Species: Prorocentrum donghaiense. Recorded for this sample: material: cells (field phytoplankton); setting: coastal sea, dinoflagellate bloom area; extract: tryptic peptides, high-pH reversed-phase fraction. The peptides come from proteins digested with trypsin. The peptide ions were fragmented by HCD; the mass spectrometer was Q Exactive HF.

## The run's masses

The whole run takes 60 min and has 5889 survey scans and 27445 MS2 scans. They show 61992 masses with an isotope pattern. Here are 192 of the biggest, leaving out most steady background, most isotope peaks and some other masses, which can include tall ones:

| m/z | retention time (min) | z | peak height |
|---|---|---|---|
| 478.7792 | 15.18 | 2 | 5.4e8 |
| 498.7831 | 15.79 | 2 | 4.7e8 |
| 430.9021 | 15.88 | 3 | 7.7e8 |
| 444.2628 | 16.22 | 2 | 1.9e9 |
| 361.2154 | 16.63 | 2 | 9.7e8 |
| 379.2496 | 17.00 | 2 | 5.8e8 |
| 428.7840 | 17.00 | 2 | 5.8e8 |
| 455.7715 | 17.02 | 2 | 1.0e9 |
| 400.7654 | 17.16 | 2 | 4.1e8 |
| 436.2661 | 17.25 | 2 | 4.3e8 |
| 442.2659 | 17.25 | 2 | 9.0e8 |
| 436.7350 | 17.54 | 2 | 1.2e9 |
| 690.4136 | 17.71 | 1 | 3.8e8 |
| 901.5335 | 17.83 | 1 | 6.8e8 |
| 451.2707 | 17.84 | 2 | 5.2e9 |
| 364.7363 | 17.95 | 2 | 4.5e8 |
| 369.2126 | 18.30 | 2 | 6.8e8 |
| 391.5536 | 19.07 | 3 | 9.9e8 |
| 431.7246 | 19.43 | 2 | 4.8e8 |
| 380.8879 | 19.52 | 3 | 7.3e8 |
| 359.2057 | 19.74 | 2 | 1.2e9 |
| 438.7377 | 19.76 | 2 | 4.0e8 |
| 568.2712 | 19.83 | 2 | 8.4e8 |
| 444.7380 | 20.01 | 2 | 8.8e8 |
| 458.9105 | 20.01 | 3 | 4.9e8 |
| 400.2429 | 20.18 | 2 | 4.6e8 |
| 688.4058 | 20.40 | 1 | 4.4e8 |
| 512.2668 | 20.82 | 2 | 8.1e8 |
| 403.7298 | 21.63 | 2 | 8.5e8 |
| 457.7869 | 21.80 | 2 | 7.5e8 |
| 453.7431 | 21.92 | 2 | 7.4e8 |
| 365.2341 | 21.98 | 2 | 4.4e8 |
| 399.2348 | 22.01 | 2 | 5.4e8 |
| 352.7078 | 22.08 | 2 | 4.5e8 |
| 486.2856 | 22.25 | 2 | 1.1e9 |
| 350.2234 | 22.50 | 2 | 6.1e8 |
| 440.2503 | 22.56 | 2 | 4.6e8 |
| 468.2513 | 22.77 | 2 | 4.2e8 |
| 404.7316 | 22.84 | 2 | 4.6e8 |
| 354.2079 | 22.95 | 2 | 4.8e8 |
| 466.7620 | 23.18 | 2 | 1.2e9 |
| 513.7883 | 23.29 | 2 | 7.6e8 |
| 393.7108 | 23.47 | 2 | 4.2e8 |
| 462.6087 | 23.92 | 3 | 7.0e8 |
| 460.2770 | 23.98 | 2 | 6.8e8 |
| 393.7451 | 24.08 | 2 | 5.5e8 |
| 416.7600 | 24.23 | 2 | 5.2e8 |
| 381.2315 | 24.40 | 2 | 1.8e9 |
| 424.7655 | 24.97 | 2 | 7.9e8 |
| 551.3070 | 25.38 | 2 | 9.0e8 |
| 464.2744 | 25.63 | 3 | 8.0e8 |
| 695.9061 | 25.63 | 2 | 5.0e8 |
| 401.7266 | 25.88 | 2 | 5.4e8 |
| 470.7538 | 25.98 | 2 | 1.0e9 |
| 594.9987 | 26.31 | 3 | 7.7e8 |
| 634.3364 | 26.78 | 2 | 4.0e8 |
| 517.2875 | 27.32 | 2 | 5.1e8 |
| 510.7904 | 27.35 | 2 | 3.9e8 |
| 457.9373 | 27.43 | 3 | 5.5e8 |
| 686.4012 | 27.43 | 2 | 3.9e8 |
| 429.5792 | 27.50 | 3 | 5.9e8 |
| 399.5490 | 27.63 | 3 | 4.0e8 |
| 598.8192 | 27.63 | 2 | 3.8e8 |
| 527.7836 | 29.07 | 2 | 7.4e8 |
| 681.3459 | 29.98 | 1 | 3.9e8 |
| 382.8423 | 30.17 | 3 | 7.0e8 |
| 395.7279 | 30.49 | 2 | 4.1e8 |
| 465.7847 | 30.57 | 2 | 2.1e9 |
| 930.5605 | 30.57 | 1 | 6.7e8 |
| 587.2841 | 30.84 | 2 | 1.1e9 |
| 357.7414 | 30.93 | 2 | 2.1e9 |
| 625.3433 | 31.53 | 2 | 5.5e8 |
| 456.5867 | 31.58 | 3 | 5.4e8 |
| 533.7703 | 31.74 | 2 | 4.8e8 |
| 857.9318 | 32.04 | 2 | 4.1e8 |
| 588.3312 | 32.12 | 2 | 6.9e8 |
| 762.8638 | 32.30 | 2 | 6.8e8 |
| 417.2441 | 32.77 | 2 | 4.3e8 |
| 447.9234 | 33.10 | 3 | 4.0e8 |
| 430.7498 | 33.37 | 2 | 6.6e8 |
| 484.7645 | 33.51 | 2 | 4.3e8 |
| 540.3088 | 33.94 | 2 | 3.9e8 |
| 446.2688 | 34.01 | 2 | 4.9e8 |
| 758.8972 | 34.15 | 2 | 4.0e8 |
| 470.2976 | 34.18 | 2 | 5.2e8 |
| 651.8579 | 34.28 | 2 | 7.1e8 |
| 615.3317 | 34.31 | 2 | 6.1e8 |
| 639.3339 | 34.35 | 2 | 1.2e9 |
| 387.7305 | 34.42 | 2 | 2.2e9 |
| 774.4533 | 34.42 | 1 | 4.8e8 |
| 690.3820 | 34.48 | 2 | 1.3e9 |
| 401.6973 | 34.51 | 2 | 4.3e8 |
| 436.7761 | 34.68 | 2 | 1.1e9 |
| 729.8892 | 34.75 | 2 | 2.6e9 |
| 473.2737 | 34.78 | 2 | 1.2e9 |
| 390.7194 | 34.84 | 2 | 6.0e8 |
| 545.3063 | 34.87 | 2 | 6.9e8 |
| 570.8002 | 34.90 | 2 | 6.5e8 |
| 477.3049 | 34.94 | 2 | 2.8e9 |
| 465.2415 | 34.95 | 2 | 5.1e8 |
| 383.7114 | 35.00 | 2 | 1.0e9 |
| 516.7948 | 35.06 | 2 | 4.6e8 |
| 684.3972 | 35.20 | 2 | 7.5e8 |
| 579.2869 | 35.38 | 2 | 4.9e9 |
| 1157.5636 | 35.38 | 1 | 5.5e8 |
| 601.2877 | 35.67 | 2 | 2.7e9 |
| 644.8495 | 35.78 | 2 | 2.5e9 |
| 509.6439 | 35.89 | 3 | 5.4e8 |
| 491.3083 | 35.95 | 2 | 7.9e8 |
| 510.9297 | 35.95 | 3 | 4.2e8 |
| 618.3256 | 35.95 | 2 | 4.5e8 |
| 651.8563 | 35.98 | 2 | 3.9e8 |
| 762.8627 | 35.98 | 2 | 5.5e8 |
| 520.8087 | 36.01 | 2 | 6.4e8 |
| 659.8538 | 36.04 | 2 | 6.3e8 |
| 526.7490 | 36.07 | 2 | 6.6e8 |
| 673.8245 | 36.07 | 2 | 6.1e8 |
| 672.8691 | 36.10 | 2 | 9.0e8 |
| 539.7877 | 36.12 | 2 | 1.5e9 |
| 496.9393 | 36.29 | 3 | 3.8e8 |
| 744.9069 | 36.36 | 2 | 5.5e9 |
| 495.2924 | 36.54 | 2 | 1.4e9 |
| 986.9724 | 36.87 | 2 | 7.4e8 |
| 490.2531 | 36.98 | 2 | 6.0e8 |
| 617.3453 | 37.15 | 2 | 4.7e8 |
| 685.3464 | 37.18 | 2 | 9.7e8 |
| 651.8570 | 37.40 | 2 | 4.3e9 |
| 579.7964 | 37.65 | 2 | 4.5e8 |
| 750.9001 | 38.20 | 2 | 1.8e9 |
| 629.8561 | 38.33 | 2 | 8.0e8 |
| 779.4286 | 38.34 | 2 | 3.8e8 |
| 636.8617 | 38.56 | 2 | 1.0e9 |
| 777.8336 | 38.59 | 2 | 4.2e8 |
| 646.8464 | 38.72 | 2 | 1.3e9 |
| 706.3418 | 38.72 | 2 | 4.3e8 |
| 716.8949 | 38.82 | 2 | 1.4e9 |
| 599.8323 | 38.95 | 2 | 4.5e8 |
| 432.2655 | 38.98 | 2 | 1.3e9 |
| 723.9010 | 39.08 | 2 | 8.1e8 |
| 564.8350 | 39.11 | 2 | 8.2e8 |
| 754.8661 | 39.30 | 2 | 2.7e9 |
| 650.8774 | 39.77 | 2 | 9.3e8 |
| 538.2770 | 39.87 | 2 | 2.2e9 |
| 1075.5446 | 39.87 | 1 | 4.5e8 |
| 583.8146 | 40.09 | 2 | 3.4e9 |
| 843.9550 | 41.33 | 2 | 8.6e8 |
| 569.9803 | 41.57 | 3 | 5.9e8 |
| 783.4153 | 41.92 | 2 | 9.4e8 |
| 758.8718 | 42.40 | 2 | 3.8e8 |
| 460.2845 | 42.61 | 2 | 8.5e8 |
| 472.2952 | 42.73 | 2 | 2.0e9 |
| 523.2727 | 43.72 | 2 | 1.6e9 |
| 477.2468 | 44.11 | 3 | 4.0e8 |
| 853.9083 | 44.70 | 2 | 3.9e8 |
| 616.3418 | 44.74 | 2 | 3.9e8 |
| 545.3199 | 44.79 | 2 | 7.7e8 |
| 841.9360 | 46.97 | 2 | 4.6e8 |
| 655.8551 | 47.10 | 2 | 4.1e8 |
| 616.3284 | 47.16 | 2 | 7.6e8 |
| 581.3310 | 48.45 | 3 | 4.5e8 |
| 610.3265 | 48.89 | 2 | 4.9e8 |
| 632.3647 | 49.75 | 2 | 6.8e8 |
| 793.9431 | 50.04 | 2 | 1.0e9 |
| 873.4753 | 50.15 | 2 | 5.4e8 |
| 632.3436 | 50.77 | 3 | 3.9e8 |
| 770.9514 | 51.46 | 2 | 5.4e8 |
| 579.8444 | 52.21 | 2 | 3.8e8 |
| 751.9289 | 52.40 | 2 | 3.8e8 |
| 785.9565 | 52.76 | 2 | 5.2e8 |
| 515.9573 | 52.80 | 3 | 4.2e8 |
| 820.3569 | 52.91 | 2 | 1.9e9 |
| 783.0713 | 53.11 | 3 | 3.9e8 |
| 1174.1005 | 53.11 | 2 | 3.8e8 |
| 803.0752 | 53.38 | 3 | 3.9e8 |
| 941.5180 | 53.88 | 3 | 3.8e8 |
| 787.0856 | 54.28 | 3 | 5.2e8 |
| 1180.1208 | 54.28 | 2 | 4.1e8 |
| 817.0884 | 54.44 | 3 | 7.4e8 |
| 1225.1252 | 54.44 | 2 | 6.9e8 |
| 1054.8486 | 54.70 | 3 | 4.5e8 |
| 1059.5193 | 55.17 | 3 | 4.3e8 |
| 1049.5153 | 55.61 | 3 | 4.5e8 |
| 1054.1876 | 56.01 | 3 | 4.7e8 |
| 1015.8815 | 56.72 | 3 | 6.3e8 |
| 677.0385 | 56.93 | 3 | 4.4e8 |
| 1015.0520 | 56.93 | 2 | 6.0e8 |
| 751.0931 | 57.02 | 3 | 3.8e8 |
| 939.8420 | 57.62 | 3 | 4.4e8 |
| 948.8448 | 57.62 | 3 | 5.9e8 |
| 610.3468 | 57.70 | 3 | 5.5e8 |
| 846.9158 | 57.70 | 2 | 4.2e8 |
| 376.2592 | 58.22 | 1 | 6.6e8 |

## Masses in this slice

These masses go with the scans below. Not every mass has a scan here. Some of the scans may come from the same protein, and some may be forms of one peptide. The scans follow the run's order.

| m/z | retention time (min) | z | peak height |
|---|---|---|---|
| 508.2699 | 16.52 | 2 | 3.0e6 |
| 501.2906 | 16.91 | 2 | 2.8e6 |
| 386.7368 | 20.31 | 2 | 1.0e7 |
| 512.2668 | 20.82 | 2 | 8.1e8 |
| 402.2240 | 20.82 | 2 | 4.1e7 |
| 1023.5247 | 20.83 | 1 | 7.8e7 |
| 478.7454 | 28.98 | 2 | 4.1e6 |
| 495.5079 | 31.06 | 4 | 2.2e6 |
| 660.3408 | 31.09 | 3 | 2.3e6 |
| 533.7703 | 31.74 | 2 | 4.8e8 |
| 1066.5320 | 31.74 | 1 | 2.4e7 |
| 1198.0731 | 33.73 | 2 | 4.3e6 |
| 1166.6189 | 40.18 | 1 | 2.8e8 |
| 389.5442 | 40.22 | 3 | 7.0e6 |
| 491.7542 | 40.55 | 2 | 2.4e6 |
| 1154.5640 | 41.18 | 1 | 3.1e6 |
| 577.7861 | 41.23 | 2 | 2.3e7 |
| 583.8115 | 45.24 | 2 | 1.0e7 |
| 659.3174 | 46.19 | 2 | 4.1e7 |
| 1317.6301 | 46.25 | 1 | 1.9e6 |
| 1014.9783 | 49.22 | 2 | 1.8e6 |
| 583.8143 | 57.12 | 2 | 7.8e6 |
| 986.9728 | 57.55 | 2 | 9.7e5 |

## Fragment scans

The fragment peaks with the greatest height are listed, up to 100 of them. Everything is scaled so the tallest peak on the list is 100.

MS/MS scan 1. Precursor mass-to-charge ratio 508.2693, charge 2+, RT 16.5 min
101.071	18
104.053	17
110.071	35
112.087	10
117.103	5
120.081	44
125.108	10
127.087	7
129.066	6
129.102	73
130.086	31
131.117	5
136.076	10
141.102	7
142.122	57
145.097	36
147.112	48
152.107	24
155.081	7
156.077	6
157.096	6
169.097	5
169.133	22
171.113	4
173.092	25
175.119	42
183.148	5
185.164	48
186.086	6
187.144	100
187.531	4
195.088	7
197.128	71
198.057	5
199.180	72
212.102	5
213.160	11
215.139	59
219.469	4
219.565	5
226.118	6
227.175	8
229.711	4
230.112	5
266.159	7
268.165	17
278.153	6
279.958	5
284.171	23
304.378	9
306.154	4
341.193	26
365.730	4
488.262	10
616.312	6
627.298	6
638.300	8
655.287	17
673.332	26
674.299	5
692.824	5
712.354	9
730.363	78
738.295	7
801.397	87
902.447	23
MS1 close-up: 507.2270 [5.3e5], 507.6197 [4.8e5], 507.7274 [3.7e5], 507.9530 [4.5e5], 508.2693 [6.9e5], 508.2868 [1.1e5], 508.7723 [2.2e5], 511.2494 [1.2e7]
Explained peaks: 147.112 (y(1)+ +K); 284.171 (y(2)+ +H); 341.193 (y(3)+ +G); 488.262 (y(4)+ +F); 616.312 (y(6)+ +GA); 673.332 (y(7)+ +G); 730.363 (y(8)+ +G); 801.397 (y(9)+ +A); 902.447 (y(10)+ +T); 215.139 (b(2)+ +LT); 129.102 (y(1)-H2O+); 130.086 (y(1)-NH3+); 266.159 (y(2)-H2O+); 197.128 (b(2)-H2O+); 268.165 (b(3)-H2O+); 187.144 (a(2)+); 101.071 (int(AG-CO)); 129.066 (int(AG)); 145.097 (int(TA-CO)); 155.081 (int(TA-H2O)); 173.092 (int(TA)); 186.086 (int(AGG)); 195.088 (int(GH)); 212.102 (int(TAG-H2O)); 230.112 (int(TAG)); 110.071 (Imm-H); 120.081 (Imm-F)
Best hit: LTAGGGAFGHK, probability 0.99

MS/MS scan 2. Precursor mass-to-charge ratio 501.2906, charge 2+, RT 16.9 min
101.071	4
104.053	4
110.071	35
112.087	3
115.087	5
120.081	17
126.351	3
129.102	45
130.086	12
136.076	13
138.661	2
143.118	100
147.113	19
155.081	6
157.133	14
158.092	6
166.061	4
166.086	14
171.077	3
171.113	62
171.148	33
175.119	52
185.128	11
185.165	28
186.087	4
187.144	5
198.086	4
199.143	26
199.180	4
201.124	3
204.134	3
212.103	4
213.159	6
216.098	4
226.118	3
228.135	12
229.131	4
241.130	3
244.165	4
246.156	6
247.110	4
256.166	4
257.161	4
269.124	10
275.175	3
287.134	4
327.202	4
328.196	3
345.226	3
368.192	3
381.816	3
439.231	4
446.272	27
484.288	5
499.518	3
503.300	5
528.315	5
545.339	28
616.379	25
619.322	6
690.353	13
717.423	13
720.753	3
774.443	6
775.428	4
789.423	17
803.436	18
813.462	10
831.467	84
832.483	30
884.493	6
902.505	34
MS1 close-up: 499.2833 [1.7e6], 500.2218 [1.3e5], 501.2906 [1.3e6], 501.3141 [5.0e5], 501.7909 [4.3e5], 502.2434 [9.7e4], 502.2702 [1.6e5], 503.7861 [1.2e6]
Explained peaks: 175.119 (y(1)+ +R); 246.156 (y(2)+ +A); 345.226 (y(3)+ +V); 446.272 (y(4)+ +T); 545.339 (y(5)+ +V); 616.379 (y(6)+ +A); 717.423 (y(7)+ +T); 774.443 (y(8)+ +G); 831.467 (y(9)+ +G); 902.505 (y(10)+ +A); 171.113 (b(2)+ +VA); 228.135 (b(3)+ +G); 158.092 (y(1)-NH3+); 229.131 (y(2)-NH3+); 328.196 (y(3)-NH3+); 528.315 (y(5)-NH3+); 813.462 (y(9)-H2O+); 884.493 (y(10)-H2O+); 368.192 (b(5)-H2O+); 439.231 (b(6)-H2O+); 143.118 (a(2)+); 186.087 (int(AGG)); 198.086 (int(GGT-H2O)); 201.124 (int(VT)); 216.098 (int(GGT)); 287.134 (int(AGGT)); 112.087 (Imm-R-NH3)
Best hit: VAGGTAVTVAR, probability 0.99

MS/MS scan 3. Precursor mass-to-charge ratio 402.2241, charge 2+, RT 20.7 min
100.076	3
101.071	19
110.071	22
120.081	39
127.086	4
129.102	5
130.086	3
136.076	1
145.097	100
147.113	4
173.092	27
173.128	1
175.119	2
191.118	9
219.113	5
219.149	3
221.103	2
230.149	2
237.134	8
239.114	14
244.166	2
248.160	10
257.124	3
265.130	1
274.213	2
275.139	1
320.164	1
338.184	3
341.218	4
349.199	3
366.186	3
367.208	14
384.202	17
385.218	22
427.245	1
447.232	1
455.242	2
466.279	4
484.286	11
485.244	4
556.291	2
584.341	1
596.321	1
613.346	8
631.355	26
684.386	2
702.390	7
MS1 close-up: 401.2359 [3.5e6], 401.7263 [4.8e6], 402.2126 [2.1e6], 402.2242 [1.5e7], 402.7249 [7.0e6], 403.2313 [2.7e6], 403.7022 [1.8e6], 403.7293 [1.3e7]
Explained peaks: 147.113 (y(1)+ +K); 248.160 (y(2)+ +T); 385.218 (y(3)+ +H); 484.286 (y(4)+ +V); 631.355 (y(5)+ +F); 702.390 (y(6)+ +A); 173.092 (b(2)+ +TA); 320.164 (b(3)+ +F); 556.291 (b(5)+ +VH); 129.102 (y(1)-H2O+); 130.086 (y(1)-NH3+); 230.149 (y(2)-H2O+); 367.208 (y(3)-H2O+); 466.279 (y(4)-H2O+); 613.346 (y(5)-H2O+); 684.386 (y(6)-H2O+); 145.097 (a(2)+); 191.118 (int(AF-CO)); 219.113 (int(AF)); 221.103 (int(HT-H2O)); 237.134 (int(VH)); 239.114 (int(HT)); 338.184 (int(VHT)); 384.202 (int(FVH)); 455.242 (int(AFVH)); 110.071 (Imm-H); 120.081 (Imm-F)
Best hit: TAFVHTK, probability 0.99

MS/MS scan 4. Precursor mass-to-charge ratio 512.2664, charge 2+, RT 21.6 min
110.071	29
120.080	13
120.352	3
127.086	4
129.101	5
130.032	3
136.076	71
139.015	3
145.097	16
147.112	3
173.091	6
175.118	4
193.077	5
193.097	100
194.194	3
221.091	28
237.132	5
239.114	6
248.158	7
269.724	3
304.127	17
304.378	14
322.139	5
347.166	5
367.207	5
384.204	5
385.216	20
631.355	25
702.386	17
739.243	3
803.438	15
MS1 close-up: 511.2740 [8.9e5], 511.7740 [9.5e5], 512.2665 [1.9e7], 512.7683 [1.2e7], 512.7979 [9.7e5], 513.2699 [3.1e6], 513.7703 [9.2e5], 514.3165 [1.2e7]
Against scan 3, this peptide measures about 220.08 Da heavier. The two peak together, so the shorter may have broken off the longer in the ion source. Shared peaks include scan 3's y(1)+, y(2)+, y(3)+, y(5)+ and y(6)+.
Explained peaks: 147.112 (y(1)+ +K); 248.158 (y(2)+ +T); 385.216 (y(3)+ +H); 631.355 (y(5)+ +FV); 702.386 (y(6)+ +A); 803.438 (y(7)+ +T); 221.091 (b(2)+ +GY); 322.139 (b(3)+ +T); 129.101 (y(1)-H2O+); 367.207 (y(3)-H2O+); 304.127 (b(3)-H2O+); 193.097 (a(2)+); 145.097 (int(TA-CO)); 173.091 (int(TA)); 237.132 (int(VH)); 239.114 (int(HT)); 384.204 (int(FVH)); 110.071 (Imm-H); 120.080 (Imm-F); 136.076 (Imm-Y)
Best hit: GYTAFVHTK, probability 0.99

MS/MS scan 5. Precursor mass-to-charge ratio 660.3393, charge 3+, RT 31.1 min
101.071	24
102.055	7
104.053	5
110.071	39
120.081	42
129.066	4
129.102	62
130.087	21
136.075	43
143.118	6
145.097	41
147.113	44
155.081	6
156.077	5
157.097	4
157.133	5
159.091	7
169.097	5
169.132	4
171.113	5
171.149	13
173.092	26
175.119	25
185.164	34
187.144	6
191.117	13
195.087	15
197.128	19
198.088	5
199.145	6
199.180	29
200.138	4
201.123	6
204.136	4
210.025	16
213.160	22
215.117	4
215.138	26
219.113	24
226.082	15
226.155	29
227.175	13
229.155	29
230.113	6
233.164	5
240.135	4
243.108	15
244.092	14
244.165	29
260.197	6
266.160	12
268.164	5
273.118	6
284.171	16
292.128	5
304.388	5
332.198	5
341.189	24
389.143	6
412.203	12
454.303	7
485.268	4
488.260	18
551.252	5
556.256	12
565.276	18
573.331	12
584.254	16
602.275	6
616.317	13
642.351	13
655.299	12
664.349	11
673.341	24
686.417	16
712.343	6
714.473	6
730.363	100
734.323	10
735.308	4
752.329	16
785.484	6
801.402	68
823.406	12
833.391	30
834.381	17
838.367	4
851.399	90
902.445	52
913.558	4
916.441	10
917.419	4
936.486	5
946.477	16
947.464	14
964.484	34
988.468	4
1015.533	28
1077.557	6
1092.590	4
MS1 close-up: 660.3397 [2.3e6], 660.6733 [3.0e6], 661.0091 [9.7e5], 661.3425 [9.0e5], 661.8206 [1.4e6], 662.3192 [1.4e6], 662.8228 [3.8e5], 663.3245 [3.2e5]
Against scan 1, this peptide measures about 963.47 Da heavier. Shared peaks include scan 1's y(2)+, y(3)+, y(4)+, y(6)+, y(7)+, y(8)+, y(9)+ and y(10)+.
Explained peaks: 147.113 (y(1)+ +K); 284.171 (y(2)+ +H); 341.189 (y(3)+ +G); 488.260 (y(4)+ +F); 616.317 (y(6)+ +GA); 673.341 (y(7)+ +G); 730.363 (y(8)+ +G); 801.402 (y(9)+ +A); 902.445 (y(10)+ +T); 1015.533 (y(11)+ +L); 244.092 (b(2)+ +EN); 551.252 (b(5)+ +LGH); 752.329 (b(7)+ +SN); 851.399 (b(8)+ +V); 964.484 (b(9)+ +I); 1077.557 (b(10)+ +L); 129.102 (y(1)-H2O+); 130.087 (y(1)-NH3+); 266.160 (y(2)-H2O+); 226.082 (b(2)-H2O+); 734.323 (b(7)-H2O+); 735.308 (b(7)-NH3+); 833.391 (b(8)-H2O+); 946.477 (b(9)-H2O+); 947.464 (b(9)-NH3+); 102.055 (a(1)+); 823.406 (a(8)+); 936.486 (a(9)+); 101.071 (int(AG-CO)); 129.066 (int(AG)); 143.118 (int(LG-CO)); 145.097 (int(TA-CO)); 155.081 (int(TA-H2O)); 171.113 (int(LG)); 173.092 (int(TA)); 185.164 (int(VI-CO)); 187.144 (int(LT-CO)); 191.117 (int(AF-CO)); 195.087 (int(GH)); 197.128 (int(LT-H2O)); 199.180 (int(IL-CO)); 213.160 (int(VI)); 215.138 (int(LT)); 219.113 (int(AF)); 227.175 (int(IL)); 230.113 (int(TAG)); 243.108 (int(AGGG)); 110.071 (Imm-H); 120.081 (Imm-F)
Best hit: ENLGHSNVILTAGGGAFGHK, probability 0.99

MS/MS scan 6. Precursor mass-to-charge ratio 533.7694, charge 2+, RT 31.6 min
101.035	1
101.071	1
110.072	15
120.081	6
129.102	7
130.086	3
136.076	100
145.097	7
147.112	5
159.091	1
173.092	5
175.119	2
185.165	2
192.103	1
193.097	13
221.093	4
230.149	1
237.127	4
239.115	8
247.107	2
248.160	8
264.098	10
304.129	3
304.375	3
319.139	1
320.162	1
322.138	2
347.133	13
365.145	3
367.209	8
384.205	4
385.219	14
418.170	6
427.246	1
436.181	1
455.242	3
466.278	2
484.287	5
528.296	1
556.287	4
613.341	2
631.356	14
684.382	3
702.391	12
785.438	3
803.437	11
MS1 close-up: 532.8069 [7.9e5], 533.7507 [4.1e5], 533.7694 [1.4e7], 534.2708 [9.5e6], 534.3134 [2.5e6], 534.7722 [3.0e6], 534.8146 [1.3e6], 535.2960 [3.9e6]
Relative to scan 4, this peptide measures about 43.01 Da heavier. Shared peaks include that scan's y(1)+, y(2)+, y(3)+, y(5)+, y(6)+ and y(7)+. Shifted by that mass: scan 4's b(2)+ to 264.098, b(3)+ to 365.145.
Explained peaks: 147.112 (y(1)+ +K); 248.160 (y(2)+ +T); 385.219 (y(3)+ +H); 484.287 (y(4)+ +V); 631.356 (y(5)+ +F); 702.391 (y(6)+ +A); 803.437 (y(7)+ +T); 101.035 (b(1)+ +[+43.0058]-G); 264.098 (b(2)+ +Y); 365.145 (b(3)+ +T); 436.181 (b(4)+ +A); 129.102 (y(1)-H2O+); 130.086 (y(1)-NH3+); 230.149 (y(2)-H2O+); 367.209 (y(3)-H2O+); 466.278 (y(4)-H2O+); 613.341 (y(5)-H2O+); 684.382 (y(6)-H2O+); 347.133 (b(3)-H2O+); 418.170 (b(4)-H2O+); 145.097 (int(TA-CO)); 173.092 (int(TA)); 239.115 (int(HT)); 320.162 (int(TAF)); 384.205 (int(FVH)); 455.242 (int(AFVH)); 110.072 (Imm-H); 120.081 (Imm-F); 136.076 (Imm-Y)
Best hit: [+43.0058]-GYTAFVHTK, probability 0.90

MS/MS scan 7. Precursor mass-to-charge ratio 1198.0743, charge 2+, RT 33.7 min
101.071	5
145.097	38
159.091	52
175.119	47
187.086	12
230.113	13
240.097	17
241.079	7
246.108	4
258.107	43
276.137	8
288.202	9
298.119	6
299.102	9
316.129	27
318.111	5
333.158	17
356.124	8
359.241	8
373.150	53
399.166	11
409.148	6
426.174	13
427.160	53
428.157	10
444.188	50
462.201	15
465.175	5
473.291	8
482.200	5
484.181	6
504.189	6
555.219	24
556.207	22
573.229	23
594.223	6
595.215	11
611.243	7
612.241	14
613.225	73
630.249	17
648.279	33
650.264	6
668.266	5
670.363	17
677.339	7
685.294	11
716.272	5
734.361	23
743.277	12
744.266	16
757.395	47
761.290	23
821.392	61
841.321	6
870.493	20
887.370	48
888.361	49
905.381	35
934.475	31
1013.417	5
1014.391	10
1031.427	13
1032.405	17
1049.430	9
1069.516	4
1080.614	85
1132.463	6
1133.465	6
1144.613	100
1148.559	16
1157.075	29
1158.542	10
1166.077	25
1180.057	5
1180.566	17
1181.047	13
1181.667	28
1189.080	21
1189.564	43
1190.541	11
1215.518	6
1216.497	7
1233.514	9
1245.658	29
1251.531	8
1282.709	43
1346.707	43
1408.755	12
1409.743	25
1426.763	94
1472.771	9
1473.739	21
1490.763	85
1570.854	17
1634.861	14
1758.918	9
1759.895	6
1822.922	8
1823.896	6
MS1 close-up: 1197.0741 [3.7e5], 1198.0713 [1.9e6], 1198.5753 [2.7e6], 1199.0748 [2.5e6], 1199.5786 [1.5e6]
Explained peaks: none
Best hit: not identified

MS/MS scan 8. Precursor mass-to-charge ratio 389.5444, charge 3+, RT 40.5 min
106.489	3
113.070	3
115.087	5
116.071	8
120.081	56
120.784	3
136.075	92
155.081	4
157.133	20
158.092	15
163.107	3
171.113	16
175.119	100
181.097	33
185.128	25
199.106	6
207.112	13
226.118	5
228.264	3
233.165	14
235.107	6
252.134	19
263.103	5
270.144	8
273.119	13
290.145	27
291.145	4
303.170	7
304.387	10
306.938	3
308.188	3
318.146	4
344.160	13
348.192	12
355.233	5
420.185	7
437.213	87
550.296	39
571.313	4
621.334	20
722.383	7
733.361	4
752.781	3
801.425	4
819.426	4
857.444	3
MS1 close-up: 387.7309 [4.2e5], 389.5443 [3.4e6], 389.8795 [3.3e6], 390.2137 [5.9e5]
Explained peaks: 175.119 (y(1)+ +R); 290.145 (y(2)+ +D); 437.213 (y(3)+ +F); 550.296 (y(4)+ +L); 621.334 (y(5)+ +A); 722.383 (y(6)+ +T); 185.128 (b(2)+ +IA); 348.192 (b(3)+ +Y); 158.092 (y(1)-NH3+); 273.119 (y(2)-NH3+); 420.185 (y(3)-NH3+); 801.425 (y(7)-H2O+); 157.133 (a(2)+); 171.113 (int(PT-CO)); 181.097 (int(PT-H2O)); 199.106 (int(PT)); 207.112 (int(AY-CO)); 235.107 (int(AY)); 252.134 (int(PTA-H2O)); 263.103 (int(FD)); 270.144 (int(PTA)); 120.081 (Imm-F); 136.075 (Imm-Y)
Best hit: IAYPTALFDR, probability 0.99

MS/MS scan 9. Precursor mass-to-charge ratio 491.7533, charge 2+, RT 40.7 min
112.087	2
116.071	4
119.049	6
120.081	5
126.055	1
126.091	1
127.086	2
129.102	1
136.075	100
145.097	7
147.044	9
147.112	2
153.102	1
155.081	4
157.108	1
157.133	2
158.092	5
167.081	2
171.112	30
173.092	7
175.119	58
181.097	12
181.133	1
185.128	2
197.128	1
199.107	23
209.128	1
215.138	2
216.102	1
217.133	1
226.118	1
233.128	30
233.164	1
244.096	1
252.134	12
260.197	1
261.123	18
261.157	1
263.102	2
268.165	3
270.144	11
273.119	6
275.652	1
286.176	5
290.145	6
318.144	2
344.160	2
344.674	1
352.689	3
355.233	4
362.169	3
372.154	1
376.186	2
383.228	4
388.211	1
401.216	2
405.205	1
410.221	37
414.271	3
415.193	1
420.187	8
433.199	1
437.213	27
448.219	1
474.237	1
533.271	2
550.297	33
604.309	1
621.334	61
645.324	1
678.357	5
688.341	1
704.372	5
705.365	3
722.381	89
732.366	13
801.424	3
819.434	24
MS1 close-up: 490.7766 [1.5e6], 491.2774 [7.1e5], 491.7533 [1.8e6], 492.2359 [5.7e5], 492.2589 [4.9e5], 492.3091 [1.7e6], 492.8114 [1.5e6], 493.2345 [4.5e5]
Relative to scan 8, this peptide measures about 184.12 Da lighter. Shared peaks include that scan's y(1)+, y(2)+, y(3)+, y(4)+, y(5)+ and y(6)+.
Explained peaks: 175.119 (y(1)+ +R); 290.145 (y(2)+ +D); 437.213 (y(3)+ +F); 550.297 (y(4)+ +L); 275.652 (y(4)++); 621.334 (y(5)+ +A); 722.381 (y(6)+ +T); 819.434 (y(7)+ +P); 410.221 (y(7)++); 261.123 (b(2)+ +YP); 362.169 (b(3)+ +T); 157.108 (y(1)-H2O+); 158.092 (y(1)-NH3+); 273.119 (y(2)-NH3+); 420.187 (y(3)-NH3+); 533.271 (y(4)-NH3+); 604.309 (y(5)-NH3+); 704.372 (y(6)-H2O+); 352.689 (y(6)-H2O++); 801.424 (y(7)-H2O+); 401.216 (y(7)-H2O++); 344.160 (b(3)-H2O+); 415.193 (b(4)-H2O+); 233.128 (a(2)+); 145.097 (int(TA-CO)); 155.081 (int(TA-H2O)); 157.133 (int(AL-CO)); 171.112 (int(PT-CO)); 173.092 (int(TA)); 181.097 (int(PT-H2O)); 185.128 (int(AL)); 199.107 (int(PT)); 233.164 (int(LF-CO)); 252.134 (int(PTA-H2O)); 261.157 (int(LF)); 263.102 (int(FD)); 268.165 (int(TAL-H2O)); 270.144 (int(PTA)); 286.176 (int(TAL)); 376.186 (int(LFD)); 383.228 (int(PTAL)); 645.324 (int(PTALFD)); 112.087 (Imm-R-NH3); 120.081 (Imm-F); 136.075 (Imm-Y)
Best hit: YPTALFDR, probability 0.99

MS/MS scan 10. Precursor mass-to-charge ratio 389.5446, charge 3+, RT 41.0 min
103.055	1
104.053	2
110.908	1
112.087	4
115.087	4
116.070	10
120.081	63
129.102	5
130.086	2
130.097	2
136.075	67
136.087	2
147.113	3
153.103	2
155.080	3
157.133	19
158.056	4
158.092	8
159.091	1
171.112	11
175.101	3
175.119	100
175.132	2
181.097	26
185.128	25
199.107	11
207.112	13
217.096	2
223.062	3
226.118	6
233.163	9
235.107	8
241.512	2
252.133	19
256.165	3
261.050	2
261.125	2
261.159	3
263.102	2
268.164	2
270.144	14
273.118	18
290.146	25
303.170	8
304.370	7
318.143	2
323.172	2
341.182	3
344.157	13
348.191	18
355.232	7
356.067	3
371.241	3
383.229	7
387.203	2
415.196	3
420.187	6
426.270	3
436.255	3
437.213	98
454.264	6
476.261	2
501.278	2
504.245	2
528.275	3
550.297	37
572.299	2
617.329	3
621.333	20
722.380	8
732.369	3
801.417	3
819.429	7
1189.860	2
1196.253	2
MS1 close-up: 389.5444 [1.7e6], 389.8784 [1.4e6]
The same precursor as scan 8. Recurring here: that scan's b(2)+, b(3)+, y(1)+, y(2)+, y(3)+, y(4)+, y(5)+ and y(6)+.
Explained peaks: 175.119 (y(1)+ +R); 290.146 (y(2)+ +D); 437.213 (y(3)+ +F); 550.297 (y(4)+ +L); 621.333 (y(5)+ +A); 722.380 (y(6)+ +T); 819.429 (y(7)+ +P); 185.128 (b(2)+ +IA); 348.191 (b(3)+ +Y); 617.329 (b(6)+ +PTA); 158.092 (y(1)-NH3+); 273.118 (y(2)-NH3+); 420.187 (y(3)-NH3+); 801.417 (y(7)-H2O+); 528.275 (b(5)-H2O+); 157.133 (a(2)+); 171.112 (int(PT-CO)); 181.097 (int(PT-H2O)); 199.107 (int(PT)); 207.112 (int(AY-CO)); 233.163 (int(LF-CO)); 235.107 (int(AY)); 252.133 (int(PTA-H2O)); 261.159 (int(LF)); 263.102 (int(FD)); 270.144 (int(PTA)); 383.229 (int(PTAL)); 112.087 (Imm-R-NH3); 120.081 (Imm-F); 136.075 (Imm-Y)
Best hit: IAYPTALFDR, probability 0.99

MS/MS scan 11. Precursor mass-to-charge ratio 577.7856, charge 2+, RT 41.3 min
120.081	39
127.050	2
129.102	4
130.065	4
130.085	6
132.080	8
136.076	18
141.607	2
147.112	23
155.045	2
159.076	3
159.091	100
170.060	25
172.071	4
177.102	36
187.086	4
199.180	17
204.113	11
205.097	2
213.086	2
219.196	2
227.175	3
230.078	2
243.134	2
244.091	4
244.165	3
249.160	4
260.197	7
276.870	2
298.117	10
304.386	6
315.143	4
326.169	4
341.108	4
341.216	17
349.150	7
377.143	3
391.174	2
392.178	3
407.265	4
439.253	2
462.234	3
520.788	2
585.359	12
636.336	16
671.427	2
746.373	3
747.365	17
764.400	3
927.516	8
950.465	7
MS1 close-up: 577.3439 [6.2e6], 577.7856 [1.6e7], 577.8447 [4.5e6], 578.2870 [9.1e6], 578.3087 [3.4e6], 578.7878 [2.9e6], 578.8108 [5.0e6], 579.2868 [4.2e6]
Explained peaks: 147.112 (y(1)+ +K); 260.197 (y(2)+ +I); 407.265 (y(3)+ +F); 636.336 (y(6)+ +GGD); 764.400 (y(7)+ +Q); 950.465 (y(8)+ +W); 205.097 (b(2)+ +GF); 391.174 (b(3)+ +W); 129.102 (y(1)-H2O+); 130.085 (y(1)-NH3+); 747.365 (y(7)-NH3+); 187.086 (b(2)-H2O+); 177.102 (a(2)+); 230.078 (int(GGD)); 315.143 (int(WQ)); 377.143 (int(GGDF)); 120.081 (Imm-F); 159.091 (Imm-W)
Best hit: GFWQGGDFIK, probability 0.99

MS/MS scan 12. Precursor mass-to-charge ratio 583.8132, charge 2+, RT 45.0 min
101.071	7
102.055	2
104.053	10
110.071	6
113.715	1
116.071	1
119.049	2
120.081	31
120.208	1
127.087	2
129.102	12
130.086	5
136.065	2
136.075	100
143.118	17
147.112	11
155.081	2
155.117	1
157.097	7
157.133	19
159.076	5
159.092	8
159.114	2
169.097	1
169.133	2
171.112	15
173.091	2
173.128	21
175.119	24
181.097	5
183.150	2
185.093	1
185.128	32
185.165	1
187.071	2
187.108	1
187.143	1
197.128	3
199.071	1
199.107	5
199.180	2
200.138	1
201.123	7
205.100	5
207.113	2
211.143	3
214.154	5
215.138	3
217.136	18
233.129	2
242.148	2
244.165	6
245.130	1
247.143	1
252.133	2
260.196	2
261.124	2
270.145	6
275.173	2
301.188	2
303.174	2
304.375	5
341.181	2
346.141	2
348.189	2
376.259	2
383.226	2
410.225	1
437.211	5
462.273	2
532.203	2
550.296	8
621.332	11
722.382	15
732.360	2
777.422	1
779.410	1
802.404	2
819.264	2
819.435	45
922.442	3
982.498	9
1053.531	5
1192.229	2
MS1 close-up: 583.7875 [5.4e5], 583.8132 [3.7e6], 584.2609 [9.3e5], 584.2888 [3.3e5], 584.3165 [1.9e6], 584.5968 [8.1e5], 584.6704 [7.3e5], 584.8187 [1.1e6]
The same neutral mass as scan 10, at another charge, but 4 min later. The peaks in common include that scan's b(2)+, b(3)+, y(1)+, y(3)+, y(4)+, y(5)+, y(6)+ and y(7)+.
Explained peaks: 175.119 (y(1)+ +R); 437.211 (y(3)+ +FD); 550.296 (y(4)+ +L); 621.332 (y(5)+ +A); 722.382 (y(6)+ +T); 819.435 (y(7)+ +P); 410.225 (y(7)++); 982.498 (y(8)+ +Y); 1053.531 (y(9)+ +A); 185.128 (b(2)+ +IA); 348.189 (b(3)+ +Y); 802.404 (y(7)-NH3+); 157.133 (a(2)+); 155.081 (int(TA-H2O)); 171.112 (int(PT-CO)); 173.091 (int(TA)); 181.097 (int(PT-H2O)); 199.107 (int(PT)); 233.129 (int(YP-CO)); 252.133 (int(PTA-H2O)); 261.124 (int(YP)); 270.145 (int(PTA)); 383.226 (int(PTAL)); 120.081 (Imm-F); 136.075 (Imm-Y)
Best hit: IAYPTALFDR, probability 0.99

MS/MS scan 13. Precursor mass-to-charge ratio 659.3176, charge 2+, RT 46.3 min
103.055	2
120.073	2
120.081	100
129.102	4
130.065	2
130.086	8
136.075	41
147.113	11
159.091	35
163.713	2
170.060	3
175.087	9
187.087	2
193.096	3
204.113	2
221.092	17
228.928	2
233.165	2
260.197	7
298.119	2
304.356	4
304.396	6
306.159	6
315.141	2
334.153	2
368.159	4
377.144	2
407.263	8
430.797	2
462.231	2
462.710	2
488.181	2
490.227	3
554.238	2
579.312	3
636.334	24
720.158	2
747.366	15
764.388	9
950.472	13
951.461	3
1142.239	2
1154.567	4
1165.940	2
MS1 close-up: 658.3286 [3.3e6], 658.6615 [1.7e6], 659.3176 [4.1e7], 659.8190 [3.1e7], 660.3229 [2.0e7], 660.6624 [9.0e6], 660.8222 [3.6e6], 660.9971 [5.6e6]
Against scan 11, this peptide measures about 163.06 Da heavier. Recurring here: scan 11's y(1)+, y(2)+, y(3)+, y(6)+, y(7)+ and y(8)+. Shifted by that mass: that scan's b(2)+ to 368.159 (b(3)+ here), b(3)+ to 554.238 (b(4)+ here).
Explained peaks: 147.113 (y(1)+ +K); 260.197 (y(2)+ +I); 407.263 (y(3)+ +F); 579.312 (y(5)+ +GD); 636.334 (y(6)+ +G); 764.388 (y(7)+ +Q); 950.472 (y(8)+ +W); 1154.567 (y(10)+ +GF); 221.092 (b(2)+ +YG); 368.159 (b(3)+ +F); 554.238 (b(4)+ +W); 129.102 (y(1)-H2O+); 130.086 (y(1)-NH3+); 747.366 (y(7)-NH3+); 193.096 (a(2)+); 306.159 (int(FW-CO)); 334.153 (int(FW)); 377.144 (int(GGDF)); 120.081 (Imm-F); 136.075 (Imm-Y); 159.091 (Imm-W)
Best hit: YGFWQGGDFIK, probability 0.99

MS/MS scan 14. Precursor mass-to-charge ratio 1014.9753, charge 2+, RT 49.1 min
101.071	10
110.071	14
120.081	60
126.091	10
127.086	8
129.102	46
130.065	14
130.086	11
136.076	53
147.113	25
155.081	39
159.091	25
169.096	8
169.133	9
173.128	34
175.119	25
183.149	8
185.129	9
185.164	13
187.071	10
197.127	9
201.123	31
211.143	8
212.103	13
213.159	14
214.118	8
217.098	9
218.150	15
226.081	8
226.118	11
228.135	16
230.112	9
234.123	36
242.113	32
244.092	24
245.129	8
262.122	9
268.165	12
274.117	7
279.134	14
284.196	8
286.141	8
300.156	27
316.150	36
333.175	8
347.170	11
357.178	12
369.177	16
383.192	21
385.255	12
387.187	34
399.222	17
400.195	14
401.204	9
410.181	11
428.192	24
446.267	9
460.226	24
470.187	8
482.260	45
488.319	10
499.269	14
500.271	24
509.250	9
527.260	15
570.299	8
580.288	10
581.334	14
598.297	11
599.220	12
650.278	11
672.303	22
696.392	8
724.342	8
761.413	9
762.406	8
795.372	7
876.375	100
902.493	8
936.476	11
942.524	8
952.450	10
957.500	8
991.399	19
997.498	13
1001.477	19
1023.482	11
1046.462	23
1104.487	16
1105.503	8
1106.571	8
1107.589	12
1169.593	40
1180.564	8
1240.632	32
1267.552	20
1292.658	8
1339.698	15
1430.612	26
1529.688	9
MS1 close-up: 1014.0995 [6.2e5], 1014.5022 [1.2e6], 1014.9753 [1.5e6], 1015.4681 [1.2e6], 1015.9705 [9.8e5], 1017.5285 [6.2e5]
Explained peaks: 147.113 (y(1)+ +K); 650.278 (y(5)+); 876.375 (y(7)+ +PE); 991.399 (y(8)+ +D); 1104.487 (y(9)+ +I); 1267.552 (y(10)+ +Y); 1430.612 (y(11)+ +Y); 1529.688 (y(12)+ +V); 201.123 (b(2)+ +TV); 316.150 (b(3)+ +D); 387.187 (b(4)+ +A); 500.271 (b(5)+ +L); 762.406 (b(7)+ +VY); 129.102 (y(1)-H2O+); 130.086 (y(1)-NH3+); 369.177 (b(4)-H2O+); 482.260 (b(5)-H2O+); 581.334 (b(6)-H2O+); 173.128 (a(2)+); 284.196 (int(ALV)); 286.141 (int(VDA)); 300.156 (int(DAL)); 399.222 (int(VDAL)); 470.187 (int(PENE)); 136.076 (Imm-Y)
Best hit: TVDALVYYIDPENEEMK, probability 0.99

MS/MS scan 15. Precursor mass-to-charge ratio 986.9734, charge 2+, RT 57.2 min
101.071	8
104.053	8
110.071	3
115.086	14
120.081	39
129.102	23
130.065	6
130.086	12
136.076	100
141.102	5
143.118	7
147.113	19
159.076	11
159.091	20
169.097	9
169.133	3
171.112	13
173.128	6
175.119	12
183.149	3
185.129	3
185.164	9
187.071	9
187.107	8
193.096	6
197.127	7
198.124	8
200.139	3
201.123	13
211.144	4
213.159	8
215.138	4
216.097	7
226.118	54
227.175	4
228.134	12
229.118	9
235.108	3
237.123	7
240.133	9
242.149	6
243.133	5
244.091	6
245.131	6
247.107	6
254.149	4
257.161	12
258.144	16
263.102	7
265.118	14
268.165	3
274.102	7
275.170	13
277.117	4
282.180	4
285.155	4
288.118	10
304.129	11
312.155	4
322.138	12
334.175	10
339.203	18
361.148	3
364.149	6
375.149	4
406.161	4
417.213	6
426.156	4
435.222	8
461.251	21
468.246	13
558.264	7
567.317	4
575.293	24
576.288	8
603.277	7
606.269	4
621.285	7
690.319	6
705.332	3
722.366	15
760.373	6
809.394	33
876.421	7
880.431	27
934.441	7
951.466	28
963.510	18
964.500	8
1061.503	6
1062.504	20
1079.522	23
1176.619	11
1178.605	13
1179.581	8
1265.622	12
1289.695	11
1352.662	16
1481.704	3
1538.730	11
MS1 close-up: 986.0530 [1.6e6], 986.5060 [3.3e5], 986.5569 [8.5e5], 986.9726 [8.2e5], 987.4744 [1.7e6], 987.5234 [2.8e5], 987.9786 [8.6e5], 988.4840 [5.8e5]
Explained peaks: 147.113 (y(1)+ +K); 275.170 (y(2)+ +Q); 461.251 (y(3)+ +W); 575.293 (y(4)+ +N); 722.366 (y(5)+ +F); 809.394 (y(6)+ +S); 880.431 (y(7)+ +A); 951.466 (y(8)+ +A); 1079.522 (y(9)+ +Q); 1178.605 (y(10)+ +V); 1265.622 (y(11)+ +S); 1352.662 (y(12)+ +S); 1481.704 (y(13)+ +E); 1538.730 (y(14)+ +G); 171.112 (b(2)+ +LG); 334.175 (b(3)+ +Y); 435.222 (b(4)+ +T); 621.285 (b(6)+ +GE); 129.102 (y(1)-H2O+); 130.086 (y(1)-NH3+); 257.161 (y(2)-H2O+); 258.144 (y(2)-NH3+); 558.264 (y(4)-NH3+); 705.332 (y(5)-NH3+); 934.441 (y(8)-NH3+); 1061.503 (y(9)-H2O+); 1062.504 (y(9)-NH3+); 417.213 (b(4)-H2O+); 603.277 (b(6)-H2O+); 690.319 (b(7)-H2O+); 876.421 (b(9)-H2O+); 143.118 (a(2)+); 159.076 (int(TG)); 169.097 (int(SV-H2O)); 187.071 (int(GE)); 187.107 (int(SV)); 200.139 (int(VQ-CO)); 228.134 (int(VQ)); 235.108 (int(SF)); 237.123 (int(YT-CO)); 247.107 (int(YT-H2O)); 265.118 (int(YT)); 274.102 (int(GES)); 288.118 (int(TGE)); 304.129 (int(GYT-H2O)); 322.138 (int(GYT)); 375.149 (int(TGES)); 101.071 (Imm-Q); 120.081 (Imm-F); 136.076 (Imm-Y); 159.091 (Imm-W)
Best hit: LGYTGESSVQAASFNWQK, probability 0.99

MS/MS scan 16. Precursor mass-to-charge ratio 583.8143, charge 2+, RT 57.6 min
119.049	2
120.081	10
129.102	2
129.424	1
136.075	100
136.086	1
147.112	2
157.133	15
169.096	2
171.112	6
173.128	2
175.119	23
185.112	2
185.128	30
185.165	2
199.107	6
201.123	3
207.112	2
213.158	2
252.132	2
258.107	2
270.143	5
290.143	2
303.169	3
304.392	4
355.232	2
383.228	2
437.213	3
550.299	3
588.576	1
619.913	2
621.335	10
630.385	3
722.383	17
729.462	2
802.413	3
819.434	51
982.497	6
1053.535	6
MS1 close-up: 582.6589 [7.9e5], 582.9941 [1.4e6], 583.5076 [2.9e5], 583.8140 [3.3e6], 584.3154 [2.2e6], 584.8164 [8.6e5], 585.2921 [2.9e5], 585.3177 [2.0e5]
The same neutral mass as scan 10, in a different charge state, but 17 min later. Shared peaks include scan 10's b(2)+, y(1)+, y(2)+, y(3)+, y(4)+, y(5)+, y(6)+ and y(7)+.
Explained peaks: 175.119 (y(1)+ +R); 290.143 (y(2)+ +D); 437.213 (y(3)+ +F); 550.299 (y(4)+ +L); 621.335 (y(5)+ +A); 722.383 (y(6)+ +T); 819.434 (y(7)+ +P); 982.497 (y(8)+ +Y); 1053.535 (y(9)+ +A); 185.128 (b(2)+ +IA); 802.413 (y(7)-NH3+); 157.133 (a(2)+); 171.112 (int(PT-CO)); 199.107 (int(PT)); 252.132 (int(PTA-H2O)); 270.143 (int(PTA)); 383.228 (int(PTAL)); 120.081 (Imm-F); 136.075 (Imm-Y)
Best hit: IAYPTALFDR, probability 0.99

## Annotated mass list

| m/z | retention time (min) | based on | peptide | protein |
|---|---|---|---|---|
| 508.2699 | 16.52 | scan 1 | LTAGGGAFGHK | rbcL |
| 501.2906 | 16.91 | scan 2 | VAGGTAVTVAR | rbcL |
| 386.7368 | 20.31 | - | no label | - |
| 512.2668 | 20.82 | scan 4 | GYTAFVHTK | rbcL |
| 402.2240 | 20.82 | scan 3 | TAFVHTK | rbcL |
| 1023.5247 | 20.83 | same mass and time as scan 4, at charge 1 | GYTAFVHTK | rbcL |
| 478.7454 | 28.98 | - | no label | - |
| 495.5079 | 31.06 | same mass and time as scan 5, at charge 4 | ENLGHSNVILTAGGGAFGHK | rbcL |
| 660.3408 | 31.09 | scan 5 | ENLGHSNVILTAGGGAFGHK | rbcL |
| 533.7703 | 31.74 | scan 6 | [+43.0058]-GYTAFVHTK | rbcL |
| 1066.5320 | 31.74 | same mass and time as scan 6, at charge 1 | [+43.0058]-GYTAFVHTK | rbcL |
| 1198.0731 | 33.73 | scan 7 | no label | - |
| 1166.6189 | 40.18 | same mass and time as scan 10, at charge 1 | IAYPTALFDR | rbcL |
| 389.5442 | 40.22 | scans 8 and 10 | IAYPTALFDR | rbcL |
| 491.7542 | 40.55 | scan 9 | YPTALFDR | rbcL |
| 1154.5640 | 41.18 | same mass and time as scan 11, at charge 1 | GFWQGGDFIK | rbcL |
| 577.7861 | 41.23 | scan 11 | GFWQGGDFIK | rbcL |
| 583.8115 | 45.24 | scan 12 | IAYPTALFDR | rbcL |
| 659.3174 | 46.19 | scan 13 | YGFWQGGDFIK | rbcL |
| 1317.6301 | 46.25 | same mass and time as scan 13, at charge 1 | YGFWQGGDFIK | rbcL |
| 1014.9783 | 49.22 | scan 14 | TVDALVYYIDPENEEMK | rbcL |
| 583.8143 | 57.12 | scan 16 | IAYPTALFDR | rbcL |
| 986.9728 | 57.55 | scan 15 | LGYTGESSVQAASFNWQK | rbcL |

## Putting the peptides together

- Scans 1, 2, 3, 4, 5, 6, 8, 9, 10, 11, 12, 13, 14, 15 and 16: 11 peptides of ribulose-bisphosphate carboxylase (rbcL, U3NHZ5, Prorocentrum donghaiense). These scans cover residues 110-136, 225-235, 310-320, 346-354, 425-444 and 510-527 of its 637 residues.